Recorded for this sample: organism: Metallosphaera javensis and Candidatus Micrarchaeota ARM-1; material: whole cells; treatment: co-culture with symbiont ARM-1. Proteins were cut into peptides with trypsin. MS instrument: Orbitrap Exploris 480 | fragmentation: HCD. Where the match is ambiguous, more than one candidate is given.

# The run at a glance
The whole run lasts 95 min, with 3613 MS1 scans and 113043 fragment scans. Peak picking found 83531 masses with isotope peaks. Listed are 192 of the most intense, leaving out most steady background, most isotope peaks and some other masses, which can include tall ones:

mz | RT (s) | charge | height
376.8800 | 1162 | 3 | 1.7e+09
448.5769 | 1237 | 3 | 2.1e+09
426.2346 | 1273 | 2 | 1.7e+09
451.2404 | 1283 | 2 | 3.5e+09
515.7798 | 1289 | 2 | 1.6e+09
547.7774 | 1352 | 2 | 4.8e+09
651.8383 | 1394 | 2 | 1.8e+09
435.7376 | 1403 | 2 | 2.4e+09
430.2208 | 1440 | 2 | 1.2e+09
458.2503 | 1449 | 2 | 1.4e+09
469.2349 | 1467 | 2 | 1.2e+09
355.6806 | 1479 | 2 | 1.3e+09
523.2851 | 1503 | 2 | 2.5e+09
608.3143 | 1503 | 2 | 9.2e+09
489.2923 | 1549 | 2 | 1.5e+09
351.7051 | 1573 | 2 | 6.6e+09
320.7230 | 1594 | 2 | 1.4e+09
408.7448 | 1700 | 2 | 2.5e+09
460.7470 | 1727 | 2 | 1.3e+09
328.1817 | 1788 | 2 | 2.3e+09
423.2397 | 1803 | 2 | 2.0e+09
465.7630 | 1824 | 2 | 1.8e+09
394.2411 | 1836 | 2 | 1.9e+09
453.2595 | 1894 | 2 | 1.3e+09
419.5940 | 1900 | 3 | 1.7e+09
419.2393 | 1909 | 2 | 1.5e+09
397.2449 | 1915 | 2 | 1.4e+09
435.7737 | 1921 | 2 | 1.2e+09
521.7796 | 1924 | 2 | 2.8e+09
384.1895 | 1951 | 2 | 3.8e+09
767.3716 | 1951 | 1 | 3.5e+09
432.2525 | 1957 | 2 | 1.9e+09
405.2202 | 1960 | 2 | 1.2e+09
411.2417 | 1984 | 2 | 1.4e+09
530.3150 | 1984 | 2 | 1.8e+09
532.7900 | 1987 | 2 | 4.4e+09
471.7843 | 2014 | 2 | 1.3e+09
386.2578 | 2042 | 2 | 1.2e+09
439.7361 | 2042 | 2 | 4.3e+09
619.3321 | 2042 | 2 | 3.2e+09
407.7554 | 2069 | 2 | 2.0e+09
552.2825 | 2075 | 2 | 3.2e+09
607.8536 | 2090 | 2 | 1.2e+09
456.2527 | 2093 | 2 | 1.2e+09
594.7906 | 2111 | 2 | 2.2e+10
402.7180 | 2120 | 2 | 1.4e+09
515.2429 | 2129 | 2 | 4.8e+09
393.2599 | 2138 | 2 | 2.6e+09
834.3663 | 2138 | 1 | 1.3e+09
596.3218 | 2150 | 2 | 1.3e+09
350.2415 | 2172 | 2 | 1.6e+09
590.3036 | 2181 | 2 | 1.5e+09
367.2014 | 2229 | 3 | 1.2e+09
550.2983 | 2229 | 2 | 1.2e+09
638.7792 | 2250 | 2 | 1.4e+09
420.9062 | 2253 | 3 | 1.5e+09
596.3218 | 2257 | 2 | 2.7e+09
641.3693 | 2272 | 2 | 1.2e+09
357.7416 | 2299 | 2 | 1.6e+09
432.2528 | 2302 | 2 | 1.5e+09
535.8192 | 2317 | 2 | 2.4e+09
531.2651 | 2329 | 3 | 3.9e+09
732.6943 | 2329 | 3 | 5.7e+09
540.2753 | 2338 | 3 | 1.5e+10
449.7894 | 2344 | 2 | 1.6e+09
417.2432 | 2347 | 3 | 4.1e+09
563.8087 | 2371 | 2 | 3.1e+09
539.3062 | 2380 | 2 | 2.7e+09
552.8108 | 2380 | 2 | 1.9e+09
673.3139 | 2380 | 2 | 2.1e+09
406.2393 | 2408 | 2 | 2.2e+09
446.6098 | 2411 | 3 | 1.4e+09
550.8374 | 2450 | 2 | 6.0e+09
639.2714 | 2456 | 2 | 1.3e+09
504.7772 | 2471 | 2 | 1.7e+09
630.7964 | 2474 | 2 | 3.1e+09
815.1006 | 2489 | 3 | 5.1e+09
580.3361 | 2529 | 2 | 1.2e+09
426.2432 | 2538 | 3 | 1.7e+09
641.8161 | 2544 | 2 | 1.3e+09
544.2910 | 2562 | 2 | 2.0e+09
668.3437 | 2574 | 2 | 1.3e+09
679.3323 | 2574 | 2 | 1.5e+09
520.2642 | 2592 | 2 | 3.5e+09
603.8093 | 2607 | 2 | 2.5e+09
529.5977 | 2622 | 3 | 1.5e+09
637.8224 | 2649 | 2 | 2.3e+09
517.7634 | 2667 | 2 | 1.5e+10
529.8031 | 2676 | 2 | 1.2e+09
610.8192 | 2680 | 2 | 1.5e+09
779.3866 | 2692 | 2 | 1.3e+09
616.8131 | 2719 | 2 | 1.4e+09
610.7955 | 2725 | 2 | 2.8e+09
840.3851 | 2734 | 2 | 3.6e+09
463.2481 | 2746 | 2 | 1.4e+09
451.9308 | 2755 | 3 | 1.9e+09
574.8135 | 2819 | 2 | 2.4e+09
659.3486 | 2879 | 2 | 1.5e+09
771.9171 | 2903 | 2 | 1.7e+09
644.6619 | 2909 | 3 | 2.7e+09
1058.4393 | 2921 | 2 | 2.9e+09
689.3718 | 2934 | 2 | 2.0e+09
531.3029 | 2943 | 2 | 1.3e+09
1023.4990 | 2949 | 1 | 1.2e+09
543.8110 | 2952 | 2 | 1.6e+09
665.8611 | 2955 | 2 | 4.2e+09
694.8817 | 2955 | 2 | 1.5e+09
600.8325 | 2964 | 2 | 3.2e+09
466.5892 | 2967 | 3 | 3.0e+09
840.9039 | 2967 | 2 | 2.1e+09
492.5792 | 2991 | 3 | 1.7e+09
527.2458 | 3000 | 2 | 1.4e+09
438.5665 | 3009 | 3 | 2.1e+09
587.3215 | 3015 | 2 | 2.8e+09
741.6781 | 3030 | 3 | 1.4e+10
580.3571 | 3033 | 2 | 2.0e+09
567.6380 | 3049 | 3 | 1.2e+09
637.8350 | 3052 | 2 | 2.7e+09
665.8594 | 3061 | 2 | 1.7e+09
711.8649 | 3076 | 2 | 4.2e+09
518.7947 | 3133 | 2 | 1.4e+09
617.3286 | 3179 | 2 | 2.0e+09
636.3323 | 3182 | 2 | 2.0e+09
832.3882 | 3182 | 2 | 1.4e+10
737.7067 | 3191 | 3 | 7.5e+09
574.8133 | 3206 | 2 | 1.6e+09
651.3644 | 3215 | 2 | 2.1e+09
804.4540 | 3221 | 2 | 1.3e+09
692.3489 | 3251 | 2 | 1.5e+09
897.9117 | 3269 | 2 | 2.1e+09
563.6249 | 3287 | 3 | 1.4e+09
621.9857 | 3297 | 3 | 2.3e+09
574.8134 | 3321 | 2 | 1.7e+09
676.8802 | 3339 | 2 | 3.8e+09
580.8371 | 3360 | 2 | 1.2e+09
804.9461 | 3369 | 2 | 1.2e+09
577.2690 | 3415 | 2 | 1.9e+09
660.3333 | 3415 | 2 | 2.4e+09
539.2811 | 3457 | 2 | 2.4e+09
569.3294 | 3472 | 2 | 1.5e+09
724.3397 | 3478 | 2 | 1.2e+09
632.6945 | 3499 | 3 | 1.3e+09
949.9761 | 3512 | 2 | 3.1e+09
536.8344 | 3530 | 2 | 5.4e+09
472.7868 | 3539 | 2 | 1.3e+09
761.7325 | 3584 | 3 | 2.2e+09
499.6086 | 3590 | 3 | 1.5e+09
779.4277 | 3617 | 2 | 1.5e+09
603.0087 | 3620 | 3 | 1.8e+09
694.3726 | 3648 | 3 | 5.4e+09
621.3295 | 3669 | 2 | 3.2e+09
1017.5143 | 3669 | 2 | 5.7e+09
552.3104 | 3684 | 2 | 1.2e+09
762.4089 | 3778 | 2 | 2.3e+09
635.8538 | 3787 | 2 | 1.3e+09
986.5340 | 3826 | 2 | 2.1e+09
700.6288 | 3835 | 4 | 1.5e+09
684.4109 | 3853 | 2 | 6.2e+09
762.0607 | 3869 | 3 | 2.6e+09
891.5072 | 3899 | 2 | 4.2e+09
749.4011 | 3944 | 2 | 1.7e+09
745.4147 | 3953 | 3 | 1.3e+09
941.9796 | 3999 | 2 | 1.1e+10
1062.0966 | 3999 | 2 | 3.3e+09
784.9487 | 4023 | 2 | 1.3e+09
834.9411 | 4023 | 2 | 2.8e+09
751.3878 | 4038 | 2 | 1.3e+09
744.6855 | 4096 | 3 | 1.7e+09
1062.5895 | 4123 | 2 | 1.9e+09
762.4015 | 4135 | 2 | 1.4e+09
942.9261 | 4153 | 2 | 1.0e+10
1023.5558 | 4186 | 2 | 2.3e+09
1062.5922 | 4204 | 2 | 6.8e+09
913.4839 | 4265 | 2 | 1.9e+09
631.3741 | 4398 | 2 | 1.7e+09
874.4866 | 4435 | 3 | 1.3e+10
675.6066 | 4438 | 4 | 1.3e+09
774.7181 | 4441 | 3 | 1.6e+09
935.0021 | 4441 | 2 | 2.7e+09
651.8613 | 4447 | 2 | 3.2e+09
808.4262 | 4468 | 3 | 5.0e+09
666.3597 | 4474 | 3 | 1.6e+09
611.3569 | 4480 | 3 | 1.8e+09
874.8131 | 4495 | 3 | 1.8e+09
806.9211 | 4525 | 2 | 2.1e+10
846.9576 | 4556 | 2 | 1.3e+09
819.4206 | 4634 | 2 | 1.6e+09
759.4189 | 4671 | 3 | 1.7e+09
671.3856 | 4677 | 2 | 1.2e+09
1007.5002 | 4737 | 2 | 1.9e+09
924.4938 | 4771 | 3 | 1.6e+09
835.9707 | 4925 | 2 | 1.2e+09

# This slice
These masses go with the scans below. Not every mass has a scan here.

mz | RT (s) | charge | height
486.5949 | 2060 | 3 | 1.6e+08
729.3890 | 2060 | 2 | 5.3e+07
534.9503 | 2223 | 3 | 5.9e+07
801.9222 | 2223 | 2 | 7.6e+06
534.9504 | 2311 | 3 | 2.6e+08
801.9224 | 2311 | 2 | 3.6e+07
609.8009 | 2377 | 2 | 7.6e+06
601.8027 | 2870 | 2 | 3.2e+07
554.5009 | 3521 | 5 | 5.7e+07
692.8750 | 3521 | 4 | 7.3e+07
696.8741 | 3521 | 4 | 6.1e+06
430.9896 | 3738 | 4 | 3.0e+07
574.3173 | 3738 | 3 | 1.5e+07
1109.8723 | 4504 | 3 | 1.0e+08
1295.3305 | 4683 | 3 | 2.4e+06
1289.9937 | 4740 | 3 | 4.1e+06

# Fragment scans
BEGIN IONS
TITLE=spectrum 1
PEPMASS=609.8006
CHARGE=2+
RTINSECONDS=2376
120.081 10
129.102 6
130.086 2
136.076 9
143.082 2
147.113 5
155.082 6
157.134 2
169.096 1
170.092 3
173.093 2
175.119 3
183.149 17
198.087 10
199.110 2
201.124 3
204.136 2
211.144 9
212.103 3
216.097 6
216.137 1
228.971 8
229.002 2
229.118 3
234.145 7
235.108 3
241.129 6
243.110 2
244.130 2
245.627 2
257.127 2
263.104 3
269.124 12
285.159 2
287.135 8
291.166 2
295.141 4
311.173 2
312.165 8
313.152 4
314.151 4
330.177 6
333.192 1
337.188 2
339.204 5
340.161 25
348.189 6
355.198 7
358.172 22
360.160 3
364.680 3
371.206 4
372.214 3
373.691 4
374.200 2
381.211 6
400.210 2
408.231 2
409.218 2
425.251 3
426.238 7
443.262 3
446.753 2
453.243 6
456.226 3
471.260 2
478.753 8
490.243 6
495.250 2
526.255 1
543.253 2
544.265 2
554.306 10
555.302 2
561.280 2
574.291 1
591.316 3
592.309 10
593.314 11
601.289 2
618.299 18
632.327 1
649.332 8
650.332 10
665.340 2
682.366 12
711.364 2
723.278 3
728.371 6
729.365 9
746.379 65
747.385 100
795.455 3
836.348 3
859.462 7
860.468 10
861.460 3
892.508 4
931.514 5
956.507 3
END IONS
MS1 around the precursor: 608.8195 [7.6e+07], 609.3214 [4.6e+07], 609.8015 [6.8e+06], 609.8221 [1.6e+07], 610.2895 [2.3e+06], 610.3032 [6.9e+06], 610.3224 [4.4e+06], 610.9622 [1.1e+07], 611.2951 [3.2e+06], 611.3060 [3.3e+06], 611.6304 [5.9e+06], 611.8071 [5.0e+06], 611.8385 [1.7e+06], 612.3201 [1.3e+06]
Peptide: FDPLQGAPM[Oxidation]AR (0.90)
Assignments:
120.08: immonium F
175.12: y_1
235.11: a_2
263.10: b_2
360.16: b_3
373.69: y_7²⁺
446.75: y_9-CH4SO²⁺
478.75: y_9²⁺
490.24: y_4
544.27: y_5-NH3
554.31: y_6-CH4SO
561.28: y_5
601.29: b_5
618.30: y_6
682.37: y_7-CH4SO
729.37: b_7
795.46: y_8-CH4SO
859.46: y_8
892.51: y_9-CH4SO
956.51: y_9
Another precursor seems to contribute: GGTAAIPGPFGSGK/2 at m/z 608.82, with y_1 147.11, y_2 204.14, b_3 216.10, b_4 287.14, y_3 291.17, y_4 348.19, b_5 358.17, b_6 471.26, y_6 592.31, y_7 649.33

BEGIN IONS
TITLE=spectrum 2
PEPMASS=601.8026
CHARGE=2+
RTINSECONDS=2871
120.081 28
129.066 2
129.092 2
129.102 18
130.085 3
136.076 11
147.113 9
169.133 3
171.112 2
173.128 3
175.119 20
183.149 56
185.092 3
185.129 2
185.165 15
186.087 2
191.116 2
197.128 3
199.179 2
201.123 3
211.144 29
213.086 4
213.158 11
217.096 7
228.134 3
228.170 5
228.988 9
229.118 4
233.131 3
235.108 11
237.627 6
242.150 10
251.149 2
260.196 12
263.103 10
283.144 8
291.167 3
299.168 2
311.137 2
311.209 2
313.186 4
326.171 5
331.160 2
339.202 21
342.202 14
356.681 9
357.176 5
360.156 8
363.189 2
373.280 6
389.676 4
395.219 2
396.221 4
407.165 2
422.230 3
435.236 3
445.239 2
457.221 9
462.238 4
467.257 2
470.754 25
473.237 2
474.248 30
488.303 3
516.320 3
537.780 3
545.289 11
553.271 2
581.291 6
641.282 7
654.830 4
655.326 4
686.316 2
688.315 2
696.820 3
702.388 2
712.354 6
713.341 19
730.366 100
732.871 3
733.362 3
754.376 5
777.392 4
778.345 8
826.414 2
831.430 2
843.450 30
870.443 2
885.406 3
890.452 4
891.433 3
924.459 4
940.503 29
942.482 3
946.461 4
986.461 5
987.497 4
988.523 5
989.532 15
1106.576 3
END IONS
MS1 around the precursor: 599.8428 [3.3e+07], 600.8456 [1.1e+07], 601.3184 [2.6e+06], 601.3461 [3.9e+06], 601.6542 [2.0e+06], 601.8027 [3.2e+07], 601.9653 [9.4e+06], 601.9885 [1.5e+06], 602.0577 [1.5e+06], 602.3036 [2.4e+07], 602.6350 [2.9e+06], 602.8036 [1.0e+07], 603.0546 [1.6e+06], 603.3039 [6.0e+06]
Compared with scan 1, the neutral mass is about 16.00 Da lighter. Recurring here: scan 1's b_2, b_3 and y_1. Shifted by that mass, divided by the ion's charge: that scan's y_4 to 474.25, y_5 to 545.29, y_8 to 843.45, y_9 to 940.50, y_9²⁺ to 470.75.
Peptide: FDPLQGAPMAR (0.99)
Assignments:
120.08: immonium F
129.07: internal GA
175.12: y_1
183.15: internal PL-CO
185.09: internal DP-CO
186.09: internal QG
211.14: internal PL
213.09: internal DP
235.11: a_2
242.15: internal LQ
263.10: b_2
326.17: internal DPL
339.20: internal PLQ
357.18: y_7-NH3²⁺
360.16: b_3
396.22: internal PLQG
422.23: y_8²⁺
457.22: y_4-NH3
462.24: y_9-NH3²⁺
470.75: y_9²⁺
473.24: b_4
474.25: y_4
545.29: y_5
713.34: y_7-NH3
730.37: y_7
826.41: b_8
843.45: y_8
940.50: y_9

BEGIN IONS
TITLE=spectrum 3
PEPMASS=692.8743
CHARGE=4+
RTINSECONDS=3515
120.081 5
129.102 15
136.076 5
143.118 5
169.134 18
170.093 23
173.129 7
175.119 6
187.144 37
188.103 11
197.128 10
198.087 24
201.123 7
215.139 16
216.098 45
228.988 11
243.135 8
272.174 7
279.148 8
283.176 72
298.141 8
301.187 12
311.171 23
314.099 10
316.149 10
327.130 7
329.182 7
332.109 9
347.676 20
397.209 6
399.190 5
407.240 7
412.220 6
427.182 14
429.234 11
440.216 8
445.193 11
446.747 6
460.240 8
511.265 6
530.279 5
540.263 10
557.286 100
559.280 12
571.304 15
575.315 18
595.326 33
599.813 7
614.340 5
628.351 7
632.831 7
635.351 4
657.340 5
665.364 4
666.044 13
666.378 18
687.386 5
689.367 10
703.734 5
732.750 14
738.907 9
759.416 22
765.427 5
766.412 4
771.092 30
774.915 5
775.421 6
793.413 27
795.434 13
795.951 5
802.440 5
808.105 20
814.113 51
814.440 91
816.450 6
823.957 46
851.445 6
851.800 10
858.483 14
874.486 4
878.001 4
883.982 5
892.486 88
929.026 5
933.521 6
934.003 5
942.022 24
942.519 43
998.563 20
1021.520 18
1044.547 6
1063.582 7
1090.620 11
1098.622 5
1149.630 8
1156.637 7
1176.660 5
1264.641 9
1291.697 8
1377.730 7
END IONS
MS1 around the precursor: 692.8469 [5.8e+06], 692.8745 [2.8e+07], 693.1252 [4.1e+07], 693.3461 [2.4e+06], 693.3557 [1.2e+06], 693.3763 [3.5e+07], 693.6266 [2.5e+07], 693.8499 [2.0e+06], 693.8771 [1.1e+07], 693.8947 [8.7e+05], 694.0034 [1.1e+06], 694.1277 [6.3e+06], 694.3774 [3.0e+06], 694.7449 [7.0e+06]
Peptide: GGTIEDSILVHGLVLDKEVVHPGMPR (0.99)
Assignments:
173.13: internal SI-CO
175.12: y_1
187.14: internal TI-CO
188.10: a_3
197.13: internal TI-H2O
198.09: b_3-H2O
201.12: internal SI
215.14: internal TI
216.10: b_3
243.14: internal IE
272.17: y_2
279.15: y_5²⁺
298.14: internal DSI-H2O
301.19: a_4
311.17: b_4-H2O
314.10: internal EDS-H2O
316.15: internal DSI
329.18: b_4
332.11: internal EDS
347.68: y_6²⁺
397.21: y_7²⁺
407.24: internal LVHG
429.23: internal DSIL
440.22: b_5-H2O
445.19: internal IEDS
446.75: y_8²⁺
460.24: y_4
511.27: y_9²⁺
540.26: y_5-NH3
557.29: y_5
575.32: y_10²⁺
595.33: y_16³⁺
628.35: y_17³⁺
632.83: y_11²⁺
666.04: y_18³⁺
666.38: y_18³⁺+i
687.39: b_14-H2O²⁺
689.37: y_12²⁺
703.73: y_19³⁺
732.75: y_20³⁺
738.91: y_13²⁺
771.09: y_21³⁺
793.41: y_7
814.11: y_22³⁺
823.96: y_15²⁺
851.80: y_23³⁺
874.49: b_17²⁺
883.98: y_16-NH3²⁺
892.49: y_8
933.52: y_17-NH3²⁺
942.02: y_17²⁺
942.52: y_17²⁺+i
998.56: y_18²⁺
1021.52: y_9
1098.62: y_20²⁺
1149.63: y_10
1264.64: y_11
1377.73: y_12

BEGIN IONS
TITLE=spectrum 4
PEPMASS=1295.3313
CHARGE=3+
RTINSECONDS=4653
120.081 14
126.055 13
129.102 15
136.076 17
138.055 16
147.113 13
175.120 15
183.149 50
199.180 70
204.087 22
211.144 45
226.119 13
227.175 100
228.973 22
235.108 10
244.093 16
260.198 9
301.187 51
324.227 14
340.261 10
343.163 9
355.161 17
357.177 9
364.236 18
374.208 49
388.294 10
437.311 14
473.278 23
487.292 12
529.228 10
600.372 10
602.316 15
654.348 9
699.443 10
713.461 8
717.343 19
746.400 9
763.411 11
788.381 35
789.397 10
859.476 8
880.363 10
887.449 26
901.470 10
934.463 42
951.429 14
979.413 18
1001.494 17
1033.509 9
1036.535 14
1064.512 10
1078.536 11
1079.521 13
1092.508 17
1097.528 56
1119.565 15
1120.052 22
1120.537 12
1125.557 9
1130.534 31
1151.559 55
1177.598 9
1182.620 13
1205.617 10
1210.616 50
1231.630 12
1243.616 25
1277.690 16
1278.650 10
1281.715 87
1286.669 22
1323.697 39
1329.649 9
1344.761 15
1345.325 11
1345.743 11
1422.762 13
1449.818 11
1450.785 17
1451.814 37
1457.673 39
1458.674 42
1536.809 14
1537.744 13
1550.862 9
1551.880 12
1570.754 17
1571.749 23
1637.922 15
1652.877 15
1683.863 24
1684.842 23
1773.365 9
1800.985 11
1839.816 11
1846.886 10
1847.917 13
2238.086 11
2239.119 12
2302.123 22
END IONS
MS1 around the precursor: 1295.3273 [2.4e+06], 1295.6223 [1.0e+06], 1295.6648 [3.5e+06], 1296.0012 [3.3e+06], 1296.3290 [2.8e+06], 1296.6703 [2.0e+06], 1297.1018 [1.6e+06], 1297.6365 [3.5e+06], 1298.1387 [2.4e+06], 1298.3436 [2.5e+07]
Peptide: LLLPIYVEDAVNEIPDTTGM[Oxidation]FNVIIYGNEMDKLK (0.99)
Assignments:
120.08: immonium F
129.10: y_1-H2O
136.08: immonium Y
147.11: y_1
199.18: a_2
227.18: b_2
260.20: y_2
324.23: internal LLP
340.26: b_3
343.16: internal VNE
357.18: internal NEI
374.21: internal PIY
388.29: y_3
437.31: b_4
473.28: internal PIYV
487.29: internal LPIY
602.32: internal PIYVE
713.46: b_6
717.34: internal PIYVED
763.41: y_6
934.46: y_8
1079.52: y_9-H2O
1097.53: y_9
1119.57: y_20-CH4SO²⁺
1151.56: y_20²⁺
1210.62: y_10
1323.70: y_11
1329.65: y_23²⁺
1422.76: y_12
1536.81: y_13
1683.86: y_14
2302.12: y_20

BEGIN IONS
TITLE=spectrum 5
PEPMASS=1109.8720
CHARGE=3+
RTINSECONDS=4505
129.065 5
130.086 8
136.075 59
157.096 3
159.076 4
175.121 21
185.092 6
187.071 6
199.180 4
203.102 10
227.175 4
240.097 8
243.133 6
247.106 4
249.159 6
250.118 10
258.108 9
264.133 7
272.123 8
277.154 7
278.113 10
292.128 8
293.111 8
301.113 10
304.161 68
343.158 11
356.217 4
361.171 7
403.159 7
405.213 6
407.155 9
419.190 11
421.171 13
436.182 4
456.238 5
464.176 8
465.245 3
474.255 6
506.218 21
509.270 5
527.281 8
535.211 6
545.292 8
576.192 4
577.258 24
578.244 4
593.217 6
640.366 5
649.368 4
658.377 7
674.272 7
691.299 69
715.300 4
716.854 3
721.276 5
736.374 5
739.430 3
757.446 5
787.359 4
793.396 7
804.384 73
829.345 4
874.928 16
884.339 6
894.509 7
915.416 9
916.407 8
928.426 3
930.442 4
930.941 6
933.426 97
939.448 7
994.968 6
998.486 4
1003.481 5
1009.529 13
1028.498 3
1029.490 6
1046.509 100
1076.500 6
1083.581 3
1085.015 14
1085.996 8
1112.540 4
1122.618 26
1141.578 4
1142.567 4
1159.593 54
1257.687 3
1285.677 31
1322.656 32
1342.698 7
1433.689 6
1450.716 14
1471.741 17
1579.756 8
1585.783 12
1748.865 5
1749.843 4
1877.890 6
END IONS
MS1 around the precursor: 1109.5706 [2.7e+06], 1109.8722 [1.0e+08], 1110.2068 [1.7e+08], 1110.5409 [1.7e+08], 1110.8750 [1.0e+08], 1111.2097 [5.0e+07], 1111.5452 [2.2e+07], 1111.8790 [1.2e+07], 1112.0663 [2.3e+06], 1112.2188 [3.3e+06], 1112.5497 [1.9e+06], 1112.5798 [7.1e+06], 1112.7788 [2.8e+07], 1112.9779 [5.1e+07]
Peptide: TTSALALVHDLYGENYEQYLLELNASDER (0.99)
Assignments:
136.08: immonium Y
159.08: internal SA
175.12: y_1
185.09: b_2-H2O
187.07: internal GE
199.18: internal LL-CO
203.10: b_2
227.18: internal LL
240.10: internal EQ-H2O
243.13: internal LE
249.16: internal LY-CO
250.12: internal NY-CO
258.11: internal EQ
264.13: internal QY-CO
272.12: b_3-H2O
277.15: internal LY
278.11: internal NY
292.13: internal QY
293.11: internal YE
301.11: internal GEN
304.16: y_2
343.16: b_4-H2O
356.22: internal LLE
361.17: b_4
403.16: internal YEQ-H2O
405.21: internal QYL
407.16: internal ENY
419.19: y_3
421.17: internal YEQ
464.18: internal YGEN
465.25: internal LVHD
474.26: b_5
506.22: y_4
527.28: b_6-H2O
535.21: internal NYEQ
545.29: b_6
577.26: y_5
640.37: b_7-H2O
658.38: b_7
674.27: y_6-NH3
691.30: y_6
716.85: y_12-H2O²⁺
736.37: b_14²⁺
739.43: b_8-H2O
757.45: b_8
787.36: y_7-NH3
793.40: b_15²⁺
804.38: y_7
874.93: b_16²⁺
894.51: b_9
915.42: y_8-H2O
916.41: y_8-NH3
930.44: b_17-H2O²⁺
930.94: b_17-NH3²⁺
933.43: y_8
939.45: b_17²⁺
994.97: b_18-NH3²⁺
1003.48: b_18²⁺
1009.53: b_10
1028.50: y_9-H2O
1029.49: y_9-NH3
1046.51: y_9
1076.50: b_19-NH3²⁺
1085.02: b_19²⁺
1122.62: b_11
1141.58: y_10-H2O
1142.57: y_10-NH3
1159.59: y_10
1257.69: a_12
1285.68: b_12
1322.66: y_11
1342.70: b_13
1433.69: y_12-NH3
1450.72: y_12
1471.74: b_14
1579.76: y_13
1585.78: b_15
1877.89: b_17

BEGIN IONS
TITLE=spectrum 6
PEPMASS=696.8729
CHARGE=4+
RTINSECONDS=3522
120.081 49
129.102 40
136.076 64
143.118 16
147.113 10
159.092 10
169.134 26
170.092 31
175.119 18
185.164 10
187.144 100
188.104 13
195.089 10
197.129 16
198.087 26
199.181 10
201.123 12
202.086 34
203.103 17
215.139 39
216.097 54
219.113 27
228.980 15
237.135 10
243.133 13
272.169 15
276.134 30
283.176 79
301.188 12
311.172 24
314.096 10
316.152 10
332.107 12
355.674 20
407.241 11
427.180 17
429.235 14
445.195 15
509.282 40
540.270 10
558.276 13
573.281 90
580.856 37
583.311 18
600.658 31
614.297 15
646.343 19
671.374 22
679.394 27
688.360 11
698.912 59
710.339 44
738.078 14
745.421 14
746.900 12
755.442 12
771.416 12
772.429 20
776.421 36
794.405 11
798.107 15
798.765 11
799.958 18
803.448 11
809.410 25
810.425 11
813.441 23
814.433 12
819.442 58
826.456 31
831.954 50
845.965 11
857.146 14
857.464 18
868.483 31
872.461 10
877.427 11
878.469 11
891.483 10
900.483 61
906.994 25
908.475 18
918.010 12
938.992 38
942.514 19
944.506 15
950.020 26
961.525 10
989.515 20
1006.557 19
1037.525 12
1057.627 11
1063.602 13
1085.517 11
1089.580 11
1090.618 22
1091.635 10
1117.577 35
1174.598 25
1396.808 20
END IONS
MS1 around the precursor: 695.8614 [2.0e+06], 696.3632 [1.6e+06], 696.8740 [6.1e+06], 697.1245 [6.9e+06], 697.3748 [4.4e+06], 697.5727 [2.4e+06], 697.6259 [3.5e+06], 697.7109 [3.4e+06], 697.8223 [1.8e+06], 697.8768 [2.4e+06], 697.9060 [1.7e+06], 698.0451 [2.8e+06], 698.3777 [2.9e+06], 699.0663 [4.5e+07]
Against scan 3, the neutral mass is about 15.99 Da heavier. Shared peaks include scan 3's b_3, y_1 and y_2. Shifted by that mass, divided by the ion's charge: that scan's y_5 to 573.28, y_6²⁺ to 355.67, y_7 to 809.41, y_8 to 908.48, y_9 to 1037.53.
Peptide: GGTIEDSILVHGLVLDKEVVHPGM[Oxidation]PR (0.98)
Assignments:
175.12: y_1
188.10: a_3
198.09: b_3-H2O
216.10: b_3
272.17: y_2
311.17: b_4-H2O
314.10: internal EDS-H2O
316.15: internal DSI
332.11: internal EDS
355.67: y_6²⁺
407.24: internal LVHG
429.24: internal DSIL
445.20: internal IEDS
509.28: y_5-CH4SO
573.28: y_5
583.31: y_10²⁺
600.66: y_16³⁺
646.34: y_6-CH4SO
671.37: y_18³⁺
688.36: y_12-H2O²⁺
710.34: y_6
738.08: b_21³⁺
746.90: y_13²⁺
776.42: y_21³⁺
799.96: y_15-CH4SO²⁺
803.45: y_14²⁺
809.41: y_7
810.43: b_16²⁺
819.44: y_22³⁺
831.95: y_15²⁺
868.48: y_16-CH4SO²⁺
891.48: y_16-H2O²⁺
900.48: y_16²⁺
908.48: y_8
938.99: b_18²⁺
950.02: y_17²⁺
1006.56: y_18²⁺
1037.53: y_9

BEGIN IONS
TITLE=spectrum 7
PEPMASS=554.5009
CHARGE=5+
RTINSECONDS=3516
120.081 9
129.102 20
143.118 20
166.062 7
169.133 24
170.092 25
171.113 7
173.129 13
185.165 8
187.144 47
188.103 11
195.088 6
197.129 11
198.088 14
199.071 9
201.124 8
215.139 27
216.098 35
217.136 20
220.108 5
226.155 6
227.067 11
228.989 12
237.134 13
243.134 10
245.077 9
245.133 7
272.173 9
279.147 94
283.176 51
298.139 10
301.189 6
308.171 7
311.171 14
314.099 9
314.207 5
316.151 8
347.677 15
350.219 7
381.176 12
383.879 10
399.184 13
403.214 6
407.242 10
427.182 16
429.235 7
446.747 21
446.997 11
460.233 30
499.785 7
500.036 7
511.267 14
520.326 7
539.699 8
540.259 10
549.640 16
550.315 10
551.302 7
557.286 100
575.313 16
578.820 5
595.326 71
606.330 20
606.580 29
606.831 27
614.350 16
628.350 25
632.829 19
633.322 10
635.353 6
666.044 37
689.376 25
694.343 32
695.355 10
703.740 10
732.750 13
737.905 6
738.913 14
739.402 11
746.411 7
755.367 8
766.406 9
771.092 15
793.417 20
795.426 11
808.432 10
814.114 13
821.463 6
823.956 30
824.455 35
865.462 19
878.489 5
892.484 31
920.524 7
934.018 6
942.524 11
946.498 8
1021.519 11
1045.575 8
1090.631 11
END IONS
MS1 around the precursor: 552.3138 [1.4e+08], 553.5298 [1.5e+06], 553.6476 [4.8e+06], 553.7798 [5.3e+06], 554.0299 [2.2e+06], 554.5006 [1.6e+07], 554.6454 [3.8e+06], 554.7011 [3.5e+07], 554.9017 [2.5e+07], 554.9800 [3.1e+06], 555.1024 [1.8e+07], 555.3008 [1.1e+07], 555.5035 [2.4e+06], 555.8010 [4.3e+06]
Same neutral mass as scan 3, at another charge and at about the same time. The peaks in common include that scan's y_15²⁺, y_16³⁺, y_17³⁺, y_18³⁺, y_19³⁺, y_20³⁺, y_21³⁺ and y_22³⁺.
Peptide: GGTIEDSILVHGLVLDKEVVHPGMPR (0.99)
Assignments:
143.12: internal GL-CO
171.11: internal GL
173.13: internal SI-CO
187.14: internal TI-CO
188.10: a_3
195.09: internal HG
197.13: internal TI-H2O
198.09: b_3-H2O
201.12: internal SI
215.14: internal TI
216.10: b_3
227.07: internal ED-H2O
237.13: internal VH
243.13: internal IE
245.08: internal ED
272.17: y_2
279.15: y_5²⁺
298.14: internal DSI-H2O
308.17: internal HGL
311.17: b_4-H2O
314.21: internal SIL
316.15: internal DSI
347.68: y_6²⁺
350.22: internal LVH
383.88: y_10³⁺
403.21: y_3
407.24: internal LVHG
429.24: internal DSIL
446.75: y_8²⁺
460.23: y_4
511.27: y_9²⁺
540.26: y_5-NH3
549.64: y_15³⁺
557.29: y_5
575.31: y_10²⁺
595.33: y_16³⁺
628.35: y_17³⁺
632.83: y_11²⁺
666.04: y_18³⁺
689.38: y_12²⁺
694.34: y_6
703.74: y_19³⁺
732.75: y_20³⁺
738.91: y_13²⁺
755.37: b_8-H2O
771.09: y_21³⁺
793.42: y_7
814.11: y_22³⁺
823.96: y_15²⁺
824.46: y_15²⁺+i
865.46: b_25³⁺
892.48: y_8
1021.52: y_9

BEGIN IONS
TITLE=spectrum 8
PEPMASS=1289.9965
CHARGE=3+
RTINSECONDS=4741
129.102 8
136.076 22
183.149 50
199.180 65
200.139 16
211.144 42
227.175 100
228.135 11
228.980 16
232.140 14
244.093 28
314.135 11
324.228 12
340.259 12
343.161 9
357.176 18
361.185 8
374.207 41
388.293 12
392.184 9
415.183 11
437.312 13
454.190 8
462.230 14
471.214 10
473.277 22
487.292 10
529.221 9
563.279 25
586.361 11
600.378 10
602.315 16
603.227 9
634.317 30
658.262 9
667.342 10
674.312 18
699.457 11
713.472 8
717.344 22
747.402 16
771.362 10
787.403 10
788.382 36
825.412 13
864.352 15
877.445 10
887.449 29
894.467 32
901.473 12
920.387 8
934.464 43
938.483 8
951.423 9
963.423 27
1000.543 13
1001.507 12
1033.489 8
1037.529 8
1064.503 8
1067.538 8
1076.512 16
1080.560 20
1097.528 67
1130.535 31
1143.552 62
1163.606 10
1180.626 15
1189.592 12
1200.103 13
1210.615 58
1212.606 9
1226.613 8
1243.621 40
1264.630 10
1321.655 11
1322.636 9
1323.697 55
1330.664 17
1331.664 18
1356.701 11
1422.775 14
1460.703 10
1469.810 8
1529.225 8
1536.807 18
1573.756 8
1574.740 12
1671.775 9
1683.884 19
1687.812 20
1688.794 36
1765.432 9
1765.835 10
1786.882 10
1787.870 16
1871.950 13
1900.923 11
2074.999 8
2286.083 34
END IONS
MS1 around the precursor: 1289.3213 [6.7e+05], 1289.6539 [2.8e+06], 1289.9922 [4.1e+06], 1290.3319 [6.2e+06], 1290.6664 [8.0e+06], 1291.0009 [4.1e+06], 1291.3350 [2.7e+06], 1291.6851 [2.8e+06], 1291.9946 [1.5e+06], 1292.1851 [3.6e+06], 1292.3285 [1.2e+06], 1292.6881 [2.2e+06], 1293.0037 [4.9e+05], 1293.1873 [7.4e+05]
Against scan 4, this peptide measures about 16.00 Da lighter. Shared peaks include scan 4's y_3, y_8, y_9, y_10, y_11, y_12, y_13 and y_14. Shifted by that mass, divided by the ion's charge: that scan's y_20 to 2286.08, y_20²⁺ to 1143.55, y_23²⁺ to 1321.66.
Peptide: LLLPIYVEDAVNEIPDTTGMFNVIIYGNEMDKLK (0.99)
Assignments:
129.10: y_1-H2O
136.08: immonium Y
199.18: a_2
227.18: b_2
314.14: internal PDT
324.23: internal LLP
340.26: b_3
343.16: internal VNE
357.18: internal NEI
361.19: internal FNV
374.21: internal PIY
388.29: y_3
392.18: internal YVE
415.18: internal VEDA
437.31: b_4
473.28: internal PIYV
487.29: internal LPIY
602.32: internal PIYVE
713.47: b_6
717.34: internal PIYVED
877.45: y_7
934.46: y_8
1037.53: y_18²⁺
1097.53: y_9
1143.55: y_20²⁺
1200.10: y_21²⁺
1210.62: y_10
1264.63: y_22²⁺
1321.66: y_23²⁺
1323.70: y_11
1422.78: y_12
1469.81: b_13
1536.81: y_13
1683.88: y_14
1871.95: y_16
2286.08: y_20

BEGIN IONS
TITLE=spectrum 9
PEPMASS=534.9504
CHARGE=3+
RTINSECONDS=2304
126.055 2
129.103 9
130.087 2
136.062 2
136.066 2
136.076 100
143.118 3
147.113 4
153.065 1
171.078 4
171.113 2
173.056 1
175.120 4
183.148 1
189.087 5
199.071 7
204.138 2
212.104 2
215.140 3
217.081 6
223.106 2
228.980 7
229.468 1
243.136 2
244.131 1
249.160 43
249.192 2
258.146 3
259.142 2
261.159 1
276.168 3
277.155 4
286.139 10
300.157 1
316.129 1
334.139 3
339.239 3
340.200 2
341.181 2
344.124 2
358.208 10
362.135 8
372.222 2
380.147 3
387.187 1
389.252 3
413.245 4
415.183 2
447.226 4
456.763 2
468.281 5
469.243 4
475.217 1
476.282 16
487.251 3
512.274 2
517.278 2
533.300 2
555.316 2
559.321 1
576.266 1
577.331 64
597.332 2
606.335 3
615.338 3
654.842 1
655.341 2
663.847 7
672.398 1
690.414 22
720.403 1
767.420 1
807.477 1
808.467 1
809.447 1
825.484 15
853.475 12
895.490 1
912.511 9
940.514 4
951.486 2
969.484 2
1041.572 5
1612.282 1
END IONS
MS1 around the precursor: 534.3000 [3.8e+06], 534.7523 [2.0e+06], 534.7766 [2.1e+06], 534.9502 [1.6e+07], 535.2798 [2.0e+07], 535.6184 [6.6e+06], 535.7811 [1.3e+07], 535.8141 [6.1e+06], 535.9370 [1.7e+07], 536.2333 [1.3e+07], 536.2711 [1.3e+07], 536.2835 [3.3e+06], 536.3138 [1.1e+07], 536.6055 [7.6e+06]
Peptide: YIDGLESPLKEPNK (0.99)
Assignments:
129.10: y_1-H2O
130.09: y_1-NH3
136.08: immonium Y
143.12: internal GL-CO
147.11: y_1
171.11: internal GL
173.06: internal DG
189.09: internal ES-CO
199.07: internal ES-H2O
212.10: internal PN
215.14: internal LE-CO
217.08: internal ES
243.14: internal LE
244.13: y_4²⁺
249.16: a_2
258.15: internal KE
259.14: b_2-H2O
261.16: y_2
277.16: b_2
286.14: internal IDG
300.16: internal GLE
339.24: internal PLK
340.20: y_3-H2O
341.18: y_3-NH3
358.21: y_3
387.19: internal GLES
413.25: y_7²⁺
415.18: internal DGLE
456.76: y_8²⁺
468.28: internal PLKE
469.24: y_4-H2O
487.25: y_4
512.27: y_9-H2O²⁺
597.33: y_5-H2O
606.34: y_11²⁺
615.34: y_5
654.84: y_12-H2O²⁺
655.34: y_12-NH3²⁺
663.85: y_12²⁺
720.40: y_13²⁺
807.48: y_7-H2O
808.47: y_7-NH3
825.48: y_7
895.49: y_8-NH3
912.51: y_8
1041.57: y_9

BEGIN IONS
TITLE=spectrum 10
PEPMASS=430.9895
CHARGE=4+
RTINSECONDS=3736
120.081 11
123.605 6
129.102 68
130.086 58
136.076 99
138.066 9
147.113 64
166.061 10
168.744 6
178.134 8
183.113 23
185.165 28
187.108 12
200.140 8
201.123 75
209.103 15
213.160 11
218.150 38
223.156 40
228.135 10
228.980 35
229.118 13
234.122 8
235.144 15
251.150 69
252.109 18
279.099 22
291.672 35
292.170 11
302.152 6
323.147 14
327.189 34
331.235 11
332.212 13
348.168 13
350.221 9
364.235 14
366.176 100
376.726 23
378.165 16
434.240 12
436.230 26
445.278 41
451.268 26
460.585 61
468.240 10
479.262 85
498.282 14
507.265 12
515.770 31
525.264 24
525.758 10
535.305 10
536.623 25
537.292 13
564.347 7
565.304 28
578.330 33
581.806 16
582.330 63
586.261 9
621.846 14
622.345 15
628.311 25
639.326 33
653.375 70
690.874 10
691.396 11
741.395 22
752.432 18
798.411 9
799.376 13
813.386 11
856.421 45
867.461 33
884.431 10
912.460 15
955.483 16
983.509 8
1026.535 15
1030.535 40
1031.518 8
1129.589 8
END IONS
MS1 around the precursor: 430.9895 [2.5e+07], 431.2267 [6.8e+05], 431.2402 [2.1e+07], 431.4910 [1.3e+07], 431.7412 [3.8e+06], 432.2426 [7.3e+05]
Peptide: LDLHIVYDVAHNIAK (0.99)
Assignments:
129.10: y_1-H2O
130.09: y_1-NH3
136.08: immonium Y
147.11: y_1
185.17: internal IV-CO
200.14: y_2-H2O
201.12: a_2
209.10: internal AH
213.16: internal IV
218.15: y_2
223.16: internal LH-CO
228.14: internal NI
229.12: b_2
251.15: internal LH
252.11: internal HN
279.10: internal YD
291.67: y_5²⁺
323.15: internal AHN
327.19: y_6²⁺
331.24: y_3
350.22: internal HIV
364.24: internal LHI
366.18: internal DLH
376.73: y_7²⁺
378.17: internal VYD
434.24: y_8²⁺
436.23: internal AHNI
445.28: y_4
451.27: a_4
460.59: y_12³⁺
479.26: b_4
498.28: y_13³⁺
515.77: y_9²⁺
536.62: y_14³⁺
565.30: y_10²⁺
582.33: y_5
621.85: y_11²⁺
622.35: y_11²⁺+i
653.38: y_6
752.43: y_7
867.46: y_8
1030.54: y_9
1129.59: y_10

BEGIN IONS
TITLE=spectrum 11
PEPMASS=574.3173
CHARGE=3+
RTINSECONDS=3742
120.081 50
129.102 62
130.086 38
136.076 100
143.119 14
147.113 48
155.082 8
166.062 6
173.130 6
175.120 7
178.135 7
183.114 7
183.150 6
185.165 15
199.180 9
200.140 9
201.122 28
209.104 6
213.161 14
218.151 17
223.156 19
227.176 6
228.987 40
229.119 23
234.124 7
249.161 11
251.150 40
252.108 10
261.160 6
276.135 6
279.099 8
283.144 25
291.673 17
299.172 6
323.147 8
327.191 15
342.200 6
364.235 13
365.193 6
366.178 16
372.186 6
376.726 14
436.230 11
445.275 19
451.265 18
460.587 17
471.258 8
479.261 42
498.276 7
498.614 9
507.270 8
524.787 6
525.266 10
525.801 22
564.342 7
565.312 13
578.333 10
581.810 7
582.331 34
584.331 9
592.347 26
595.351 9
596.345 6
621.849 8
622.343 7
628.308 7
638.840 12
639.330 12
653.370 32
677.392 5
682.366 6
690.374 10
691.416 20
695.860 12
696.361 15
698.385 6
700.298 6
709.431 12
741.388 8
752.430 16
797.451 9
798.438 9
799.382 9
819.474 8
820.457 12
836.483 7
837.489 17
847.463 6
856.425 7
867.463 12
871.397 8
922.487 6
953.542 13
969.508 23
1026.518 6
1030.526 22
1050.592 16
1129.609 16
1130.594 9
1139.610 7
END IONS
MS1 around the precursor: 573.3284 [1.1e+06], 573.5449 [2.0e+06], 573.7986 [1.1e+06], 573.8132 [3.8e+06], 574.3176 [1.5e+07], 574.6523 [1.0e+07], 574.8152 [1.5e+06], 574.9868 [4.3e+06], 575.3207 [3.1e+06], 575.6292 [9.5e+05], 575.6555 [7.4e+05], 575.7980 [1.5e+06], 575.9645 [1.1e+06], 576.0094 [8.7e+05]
The same neutral mass as scan 10, at another charge and at about the same time. The peaks in common include that scan's y_7, y_7²⁺, y_8, y_9, y_10, y_10²⁺, y_11²⁺ and y_12³⁺.
Peptide: LDLHIVYDVAHNIAK (0.99)
Assignments:
129.10: y_1-H2O
130.09: y_1-NH3
136.08: immonium Y
147.11: y_1
185.17: internal IV-CO
200.14: y_2-H2O
201.12: a_2
209.10: internal AH
213.16: internal IV
218.15: y_2
223.16: internal LH-CO
229.12: b_2
251.15: internal LH
252.11: internal HN
279.10: internal YD
291.67: y_5²⁺
299.17: internal NIA
323.15: internal AHN
327.19: y_6²⁺
342.20: b_3
364.24: internal LHI
365.19: internal HNI
366.18: internal DLH
376.73: y_7²⁺
436.23: internal AHNI
445.28: y_4
451.27: a_4
460.59: y_12³⁺
479.26: b_4
565.31: y_10²⁺
582.33: y_5
592.35: b_5
621.85: y_11²⁺
638.84: b_11²⁺
653.37: y_6
690.37: y_12²⁺
691.42: b_6
695.86: b_12²⁺
696.36: b_12²⁺+i
752.43: y_7
867.46: y_8
969.51: b_8
1030.53: y_9
1129.61: y_10
1139.61: b_10

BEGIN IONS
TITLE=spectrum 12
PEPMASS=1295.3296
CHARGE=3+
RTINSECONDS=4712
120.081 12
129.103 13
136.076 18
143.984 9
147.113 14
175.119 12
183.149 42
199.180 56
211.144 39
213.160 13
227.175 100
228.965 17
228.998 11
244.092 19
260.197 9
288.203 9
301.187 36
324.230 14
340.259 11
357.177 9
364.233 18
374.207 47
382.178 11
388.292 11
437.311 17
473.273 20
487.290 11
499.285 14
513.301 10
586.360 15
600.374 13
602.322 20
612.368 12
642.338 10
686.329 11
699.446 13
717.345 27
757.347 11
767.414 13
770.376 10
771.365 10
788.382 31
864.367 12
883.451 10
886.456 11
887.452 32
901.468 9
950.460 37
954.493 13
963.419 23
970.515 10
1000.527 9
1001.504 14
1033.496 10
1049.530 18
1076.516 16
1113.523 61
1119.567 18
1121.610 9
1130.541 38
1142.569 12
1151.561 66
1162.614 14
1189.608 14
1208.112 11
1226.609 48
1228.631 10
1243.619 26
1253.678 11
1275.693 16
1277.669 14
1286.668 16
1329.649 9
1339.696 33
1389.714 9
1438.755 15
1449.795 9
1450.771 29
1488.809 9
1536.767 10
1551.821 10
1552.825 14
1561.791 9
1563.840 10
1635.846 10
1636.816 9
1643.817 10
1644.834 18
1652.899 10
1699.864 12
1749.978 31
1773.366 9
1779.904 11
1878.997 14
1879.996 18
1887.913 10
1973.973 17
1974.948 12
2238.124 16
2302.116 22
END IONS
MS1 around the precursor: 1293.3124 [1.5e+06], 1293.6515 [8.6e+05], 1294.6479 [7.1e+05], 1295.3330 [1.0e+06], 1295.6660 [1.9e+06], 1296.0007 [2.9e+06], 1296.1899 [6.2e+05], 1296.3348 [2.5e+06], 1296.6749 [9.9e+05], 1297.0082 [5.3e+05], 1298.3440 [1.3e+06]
Same precursor as scan 4. A modification may sit on another residue here, which would move the fragments between the two sites. Shared peaks include that scan's b_3, b_4, y_1, y_2, y_3, y_20, y_20²⁺ and y_23²⁺.
Peptide: LLLPIYVEDAVNEIPDTTGMFNVIIYGNEM[Oxidation]DKLK (0.99)
Assignments:
120.08: immonium F
129.10: y_1-H2O
136.08: immonium Y
147.11: y_1
199.18: a_2
227.18: b_2
260.20: y_2
324.23: internal LLP
340.26: b_3
357.18: internal NEI
374.21: internal PIY
388.29: y_3
437.31: b_4
473.27: internal PIYV
487.29: internal LPIY
586.36: y_5-CH4SO
602.32: internal PIYVE
717.35: internal PIYVED
950.46: y_8
1049.53: y_9-CH4SO
1113.52: y_9
1119.57: y_20-CH4SO²⁺
1142.57: y_20-H2O²⁺
1151.56: y_20²⁺
1162.61: y_10-CH4SO
1208.11: y_21²⁺
1226.61: y_10
1275.69: y_11-CH4SO
1329.65: y_23²⁺
1339.70: y_11
1438.76: y_12
1488.81: y_13-CH4SO
1552.83: y_13
1699.86: y_14
1879.00: b_17-NH3
1880.00: b_17-NH3+i
1887.91: y_16
2238.12: y_20-CH4SO
2302.12: y_20

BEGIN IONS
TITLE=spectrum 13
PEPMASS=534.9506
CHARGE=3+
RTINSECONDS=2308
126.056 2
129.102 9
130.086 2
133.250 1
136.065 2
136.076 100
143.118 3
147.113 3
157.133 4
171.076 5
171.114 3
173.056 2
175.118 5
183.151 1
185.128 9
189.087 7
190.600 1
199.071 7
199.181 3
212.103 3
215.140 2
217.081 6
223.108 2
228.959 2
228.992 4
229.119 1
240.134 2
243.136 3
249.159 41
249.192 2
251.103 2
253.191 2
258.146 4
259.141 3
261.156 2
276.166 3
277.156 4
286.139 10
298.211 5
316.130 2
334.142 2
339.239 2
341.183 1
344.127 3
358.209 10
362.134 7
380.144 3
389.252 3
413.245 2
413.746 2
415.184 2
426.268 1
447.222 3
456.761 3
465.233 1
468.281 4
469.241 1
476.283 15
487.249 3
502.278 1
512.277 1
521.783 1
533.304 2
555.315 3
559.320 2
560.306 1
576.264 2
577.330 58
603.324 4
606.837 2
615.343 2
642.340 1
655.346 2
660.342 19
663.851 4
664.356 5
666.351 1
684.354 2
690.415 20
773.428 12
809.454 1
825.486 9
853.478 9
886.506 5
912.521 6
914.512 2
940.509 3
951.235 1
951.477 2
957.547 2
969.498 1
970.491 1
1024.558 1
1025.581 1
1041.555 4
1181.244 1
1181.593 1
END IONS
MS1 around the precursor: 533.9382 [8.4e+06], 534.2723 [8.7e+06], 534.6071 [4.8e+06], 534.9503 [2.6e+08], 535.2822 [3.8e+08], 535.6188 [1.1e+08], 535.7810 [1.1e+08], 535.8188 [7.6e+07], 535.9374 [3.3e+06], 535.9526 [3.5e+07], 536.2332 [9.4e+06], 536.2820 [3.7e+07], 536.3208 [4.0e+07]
Same precursor as scan 9 and at about the same time. Recurring here: that scan's y_4, y_5, y_7, y_7²⁺, y_8, y_8²⁺, y_9 and y_12²⁺.
Peptide: YIDGLESPLKEPNK (0.99)
Assignments:
129.10: y_1-H2O
130.09: y_1-NH3
136.08: immonium Y
147.11: y_1
249.16: a_2
259.14: b_2-H2O
261.16: y_2
277.16: b_2
286.14: internal IDG
339.24: internal PLK
341.18: y_3-NH3
358.21: y_3
413.25: y_7²⁺
415.18: internal DGLE
456.76: y_8²⁺
468.28: internal PLKE
469.24: y_4-H2O
487.25: y_4
512.28: y_9-H2O²⁺
615.34: y_5
655.35: y_12-NH3²⁺
663.85: y_12²⁺
664.36: y_12²⁺+i
825.49: y_7
912.52: y_8
970.49: b_9-H2O
1041.56: y_9

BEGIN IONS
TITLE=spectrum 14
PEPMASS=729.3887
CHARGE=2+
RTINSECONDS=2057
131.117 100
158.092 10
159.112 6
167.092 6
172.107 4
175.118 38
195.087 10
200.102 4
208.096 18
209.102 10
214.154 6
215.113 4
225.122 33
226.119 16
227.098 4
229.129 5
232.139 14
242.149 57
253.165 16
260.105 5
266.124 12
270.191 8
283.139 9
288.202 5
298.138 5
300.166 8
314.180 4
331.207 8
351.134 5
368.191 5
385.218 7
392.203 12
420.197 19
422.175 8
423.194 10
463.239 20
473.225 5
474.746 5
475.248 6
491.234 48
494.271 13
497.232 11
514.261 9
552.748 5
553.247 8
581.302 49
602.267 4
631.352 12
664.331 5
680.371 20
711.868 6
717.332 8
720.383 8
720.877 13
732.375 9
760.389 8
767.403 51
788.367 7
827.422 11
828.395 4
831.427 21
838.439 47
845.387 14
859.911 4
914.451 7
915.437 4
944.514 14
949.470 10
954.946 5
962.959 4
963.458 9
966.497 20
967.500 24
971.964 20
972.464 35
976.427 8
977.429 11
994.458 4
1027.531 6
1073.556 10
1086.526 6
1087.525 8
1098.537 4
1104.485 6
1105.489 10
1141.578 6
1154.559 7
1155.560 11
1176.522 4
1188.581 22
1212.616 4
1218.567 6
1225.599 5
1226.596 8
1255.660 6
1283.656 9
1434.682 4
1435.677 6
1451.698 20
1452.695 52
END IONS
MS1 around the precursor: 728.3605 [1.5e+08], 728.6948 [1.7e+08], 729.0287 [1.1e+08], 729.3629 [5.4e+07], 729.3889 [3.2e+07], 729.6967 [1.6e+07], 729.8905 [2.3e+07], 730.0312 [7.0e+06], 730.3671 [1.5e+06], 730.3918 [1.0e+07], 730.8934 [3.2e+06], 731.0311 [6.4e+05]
Peptide: LRDEIAESLNAAR (0.99)
Assignments:
158.09: y_1-NH3
175.12: y_1
229.13: y_2-NH3
253.17: b_2-NH3
270.19: b_2
300.17: y_3-NH3
368.19: b_3-NH3
385.22: b_3
497.23: b_4-NH3
514.26: b_4
631.35: y_6
664.33: y_12-NH3²⁺
680.37: b_6-H2O
720.38: precursor-H2O²⁺
720.88: precursor-NH3²⁺
760.39: y_7
827.42: b_7
831.43: y_8
914.45: b_8
944.51: y_9
1027.53: b_9
1073.56: y_10
1141.58: b_10
1188.58: y_11
1212.62: b_11
1255.66: a_12
1283.66: b_12

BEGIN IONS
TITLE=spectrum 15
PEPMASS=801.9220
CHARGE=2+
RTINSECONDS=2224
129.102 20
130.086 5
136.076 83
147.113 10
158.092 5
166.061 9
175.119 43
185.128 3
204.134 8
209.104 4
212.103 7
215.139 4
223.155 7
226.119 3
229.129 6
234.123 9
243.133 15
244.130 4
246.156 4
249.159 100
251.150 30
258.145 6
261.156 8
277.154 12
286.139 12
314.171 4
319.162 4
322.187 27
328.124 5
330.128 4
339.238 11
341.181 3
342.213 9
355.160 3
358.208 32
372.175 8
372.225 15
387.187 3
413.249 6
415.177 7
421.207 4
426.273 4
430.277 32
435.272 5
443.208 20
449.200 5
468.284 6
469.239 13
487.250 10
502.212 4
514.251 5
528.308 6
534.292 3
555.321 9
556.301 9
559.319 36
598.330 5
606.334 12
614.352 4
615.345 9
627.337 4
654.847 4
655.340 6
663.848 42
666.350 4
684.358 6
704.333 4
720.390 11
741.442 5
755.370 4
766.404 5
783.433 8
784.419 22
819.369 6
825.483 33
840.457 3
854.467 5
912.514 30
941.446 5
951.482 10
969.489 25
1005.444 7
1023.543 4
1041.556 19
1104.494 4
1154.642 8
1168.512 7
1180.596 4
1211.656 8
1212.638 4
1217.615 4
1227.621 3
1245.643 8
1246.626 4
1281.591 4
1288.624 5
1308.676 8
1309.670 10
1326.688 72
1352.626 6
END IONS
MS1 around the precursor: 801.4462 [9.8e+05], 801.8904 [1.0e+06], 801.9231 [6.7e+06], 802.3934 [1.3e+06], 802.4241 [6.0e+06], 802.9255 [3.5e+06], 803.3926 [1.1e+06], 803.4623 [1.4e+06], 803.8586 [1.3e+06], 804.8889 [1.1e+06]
Same neutral mass as scan 9, in a different charge state. Shared peaks include scan 9's y_5, y_7, y_7²⁺, y_8, y_9, y_11²⁺, y_12²⁺ and y_13²⁺.
Peptide: YIDGLESPLKEPNK (0.99)
Assignments:
129.10: y_1-H2O
130.09: y_1-NH3
136.08: immonium Y
147.11: y_1
212.10: internal PN
215.14: internal LE-CO
243.13: internal LE
244.13: y_2-NH3
249.16: a_2
258.15: internal KE
261.16: y_2
277.15: b_2
286.14: internal IDG
339.24: internal PLK
341.18: y_3-NH3
358.21: y_3
387.19: internal GLES
413.25: y_7²⁺
421.21: a_4
426.27: internal SPLK
449.20: b_4
468.28: internal PLKE
469.24: y_4-H2O
487.25: y_4
606.33: y_11²⁺
615.35: y_5
654.85: y_12-H2O²⁺
655.34: y_12-NH3²⁺
663.85: y_12²⁺
720.39: y_13²⁺
825.48: y_7
912.51: y_8
1023.54: y_9-H2O
1041.56: y_9
1154.64: y_10
1211.66: y_11
1227.62: b_11-H2O
1245.64: b_11
1308.68: y_12-H2O
1309.67: y_12-NH3
1326.69: y_12
Another precursor seems to contribute: LHALYWDNM[Oxidation]APAGK/2 at m/z 801.89, with y_2 204.13, b_2 251.15, b_3 322.19, y_4 372.23, b_4 435.27, b_5 598.33, y_8 819.37, y_9 1005.44, y_10 1168.51, y_11 1281.59, y_12 1352.63

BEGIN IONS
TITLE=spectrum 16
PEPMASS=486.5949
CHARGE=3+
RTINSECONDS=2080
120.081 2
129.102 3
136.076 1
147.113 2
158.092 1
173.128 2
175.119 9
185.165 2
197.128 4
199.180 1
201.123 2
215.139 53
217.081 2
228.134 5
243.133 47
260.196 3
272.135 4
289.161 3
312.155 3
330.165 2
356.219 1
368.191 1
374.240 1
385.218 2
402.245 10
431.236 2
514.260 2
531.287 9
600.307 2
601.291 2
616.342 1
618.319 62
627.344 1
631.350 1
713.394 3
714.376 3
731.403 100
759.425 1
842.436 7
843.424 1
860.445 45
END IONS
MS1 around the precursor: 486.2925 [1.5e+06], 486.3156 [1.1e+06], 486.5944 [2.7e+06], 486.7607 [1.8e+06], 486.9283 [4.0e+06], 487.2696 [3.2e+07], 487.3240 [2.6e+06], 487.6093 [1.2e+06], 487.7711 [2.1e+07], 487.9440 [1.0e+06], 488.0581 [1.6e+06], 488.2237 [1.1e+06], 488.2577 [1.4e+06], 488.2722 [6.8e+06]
Same neutral mass as scan 14, in a different charge state and at about the same time. Shared peaks include scan 14's b_3, b_4, y_1 and y_6.
Peptide: LRDEIAESLNAAR (0.90)
Assignments:
158.09: y_1-NH3
175.12: y_1
368.19: b_3-NH3
385.22: b_3
431.24: y_4
514.26: b_4
627.34: b_5
631.35: y_6

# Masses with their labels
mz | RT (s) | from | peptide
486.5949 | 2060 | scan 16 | LRDEIAESLNAAR
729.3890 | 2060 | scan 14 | LRDEIAESLNAAR
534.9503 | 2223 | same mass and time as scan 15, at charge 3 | YIDGLESPLKEPNK
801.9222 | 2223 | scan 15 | YIDGLESPLKEPNK
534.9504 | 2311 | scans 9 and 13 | YIDGLESPLKEPNK
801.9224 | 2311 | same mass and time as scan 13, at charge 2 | YIDGLESPLKEPNK
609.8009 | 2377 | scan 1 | FDPLQGAPM[Oxidation]AR
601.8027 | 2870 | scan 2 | FDPLQGAPMAR
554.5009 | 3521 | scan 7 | GGTIEDSILVHGLVLDKEVVHPGMPR
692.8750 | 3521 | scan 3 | GGTIEDSILVHGLVLDKEVVHPGMPR
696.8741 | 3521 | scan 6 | GGTIEDSILVHGLVLDKEVVHPGM[Oxidation]PR
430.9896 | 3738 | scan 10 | LDLHIVYDVAHNIAK
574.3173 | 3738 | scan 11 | LDLHIVYDVAHNIAK
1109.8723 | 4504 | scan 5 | TTSALALVHDLYGENYEQYLLELNASDER
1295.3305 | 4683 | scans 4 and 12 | LLLPIYVEDAVNEIPDTTGM[Oxidation]FNVIIYGNEMDKLK
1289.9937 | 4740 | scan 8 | LLLPIYVEDAVNEIPDTTGMFNVIIYGNEMDKLK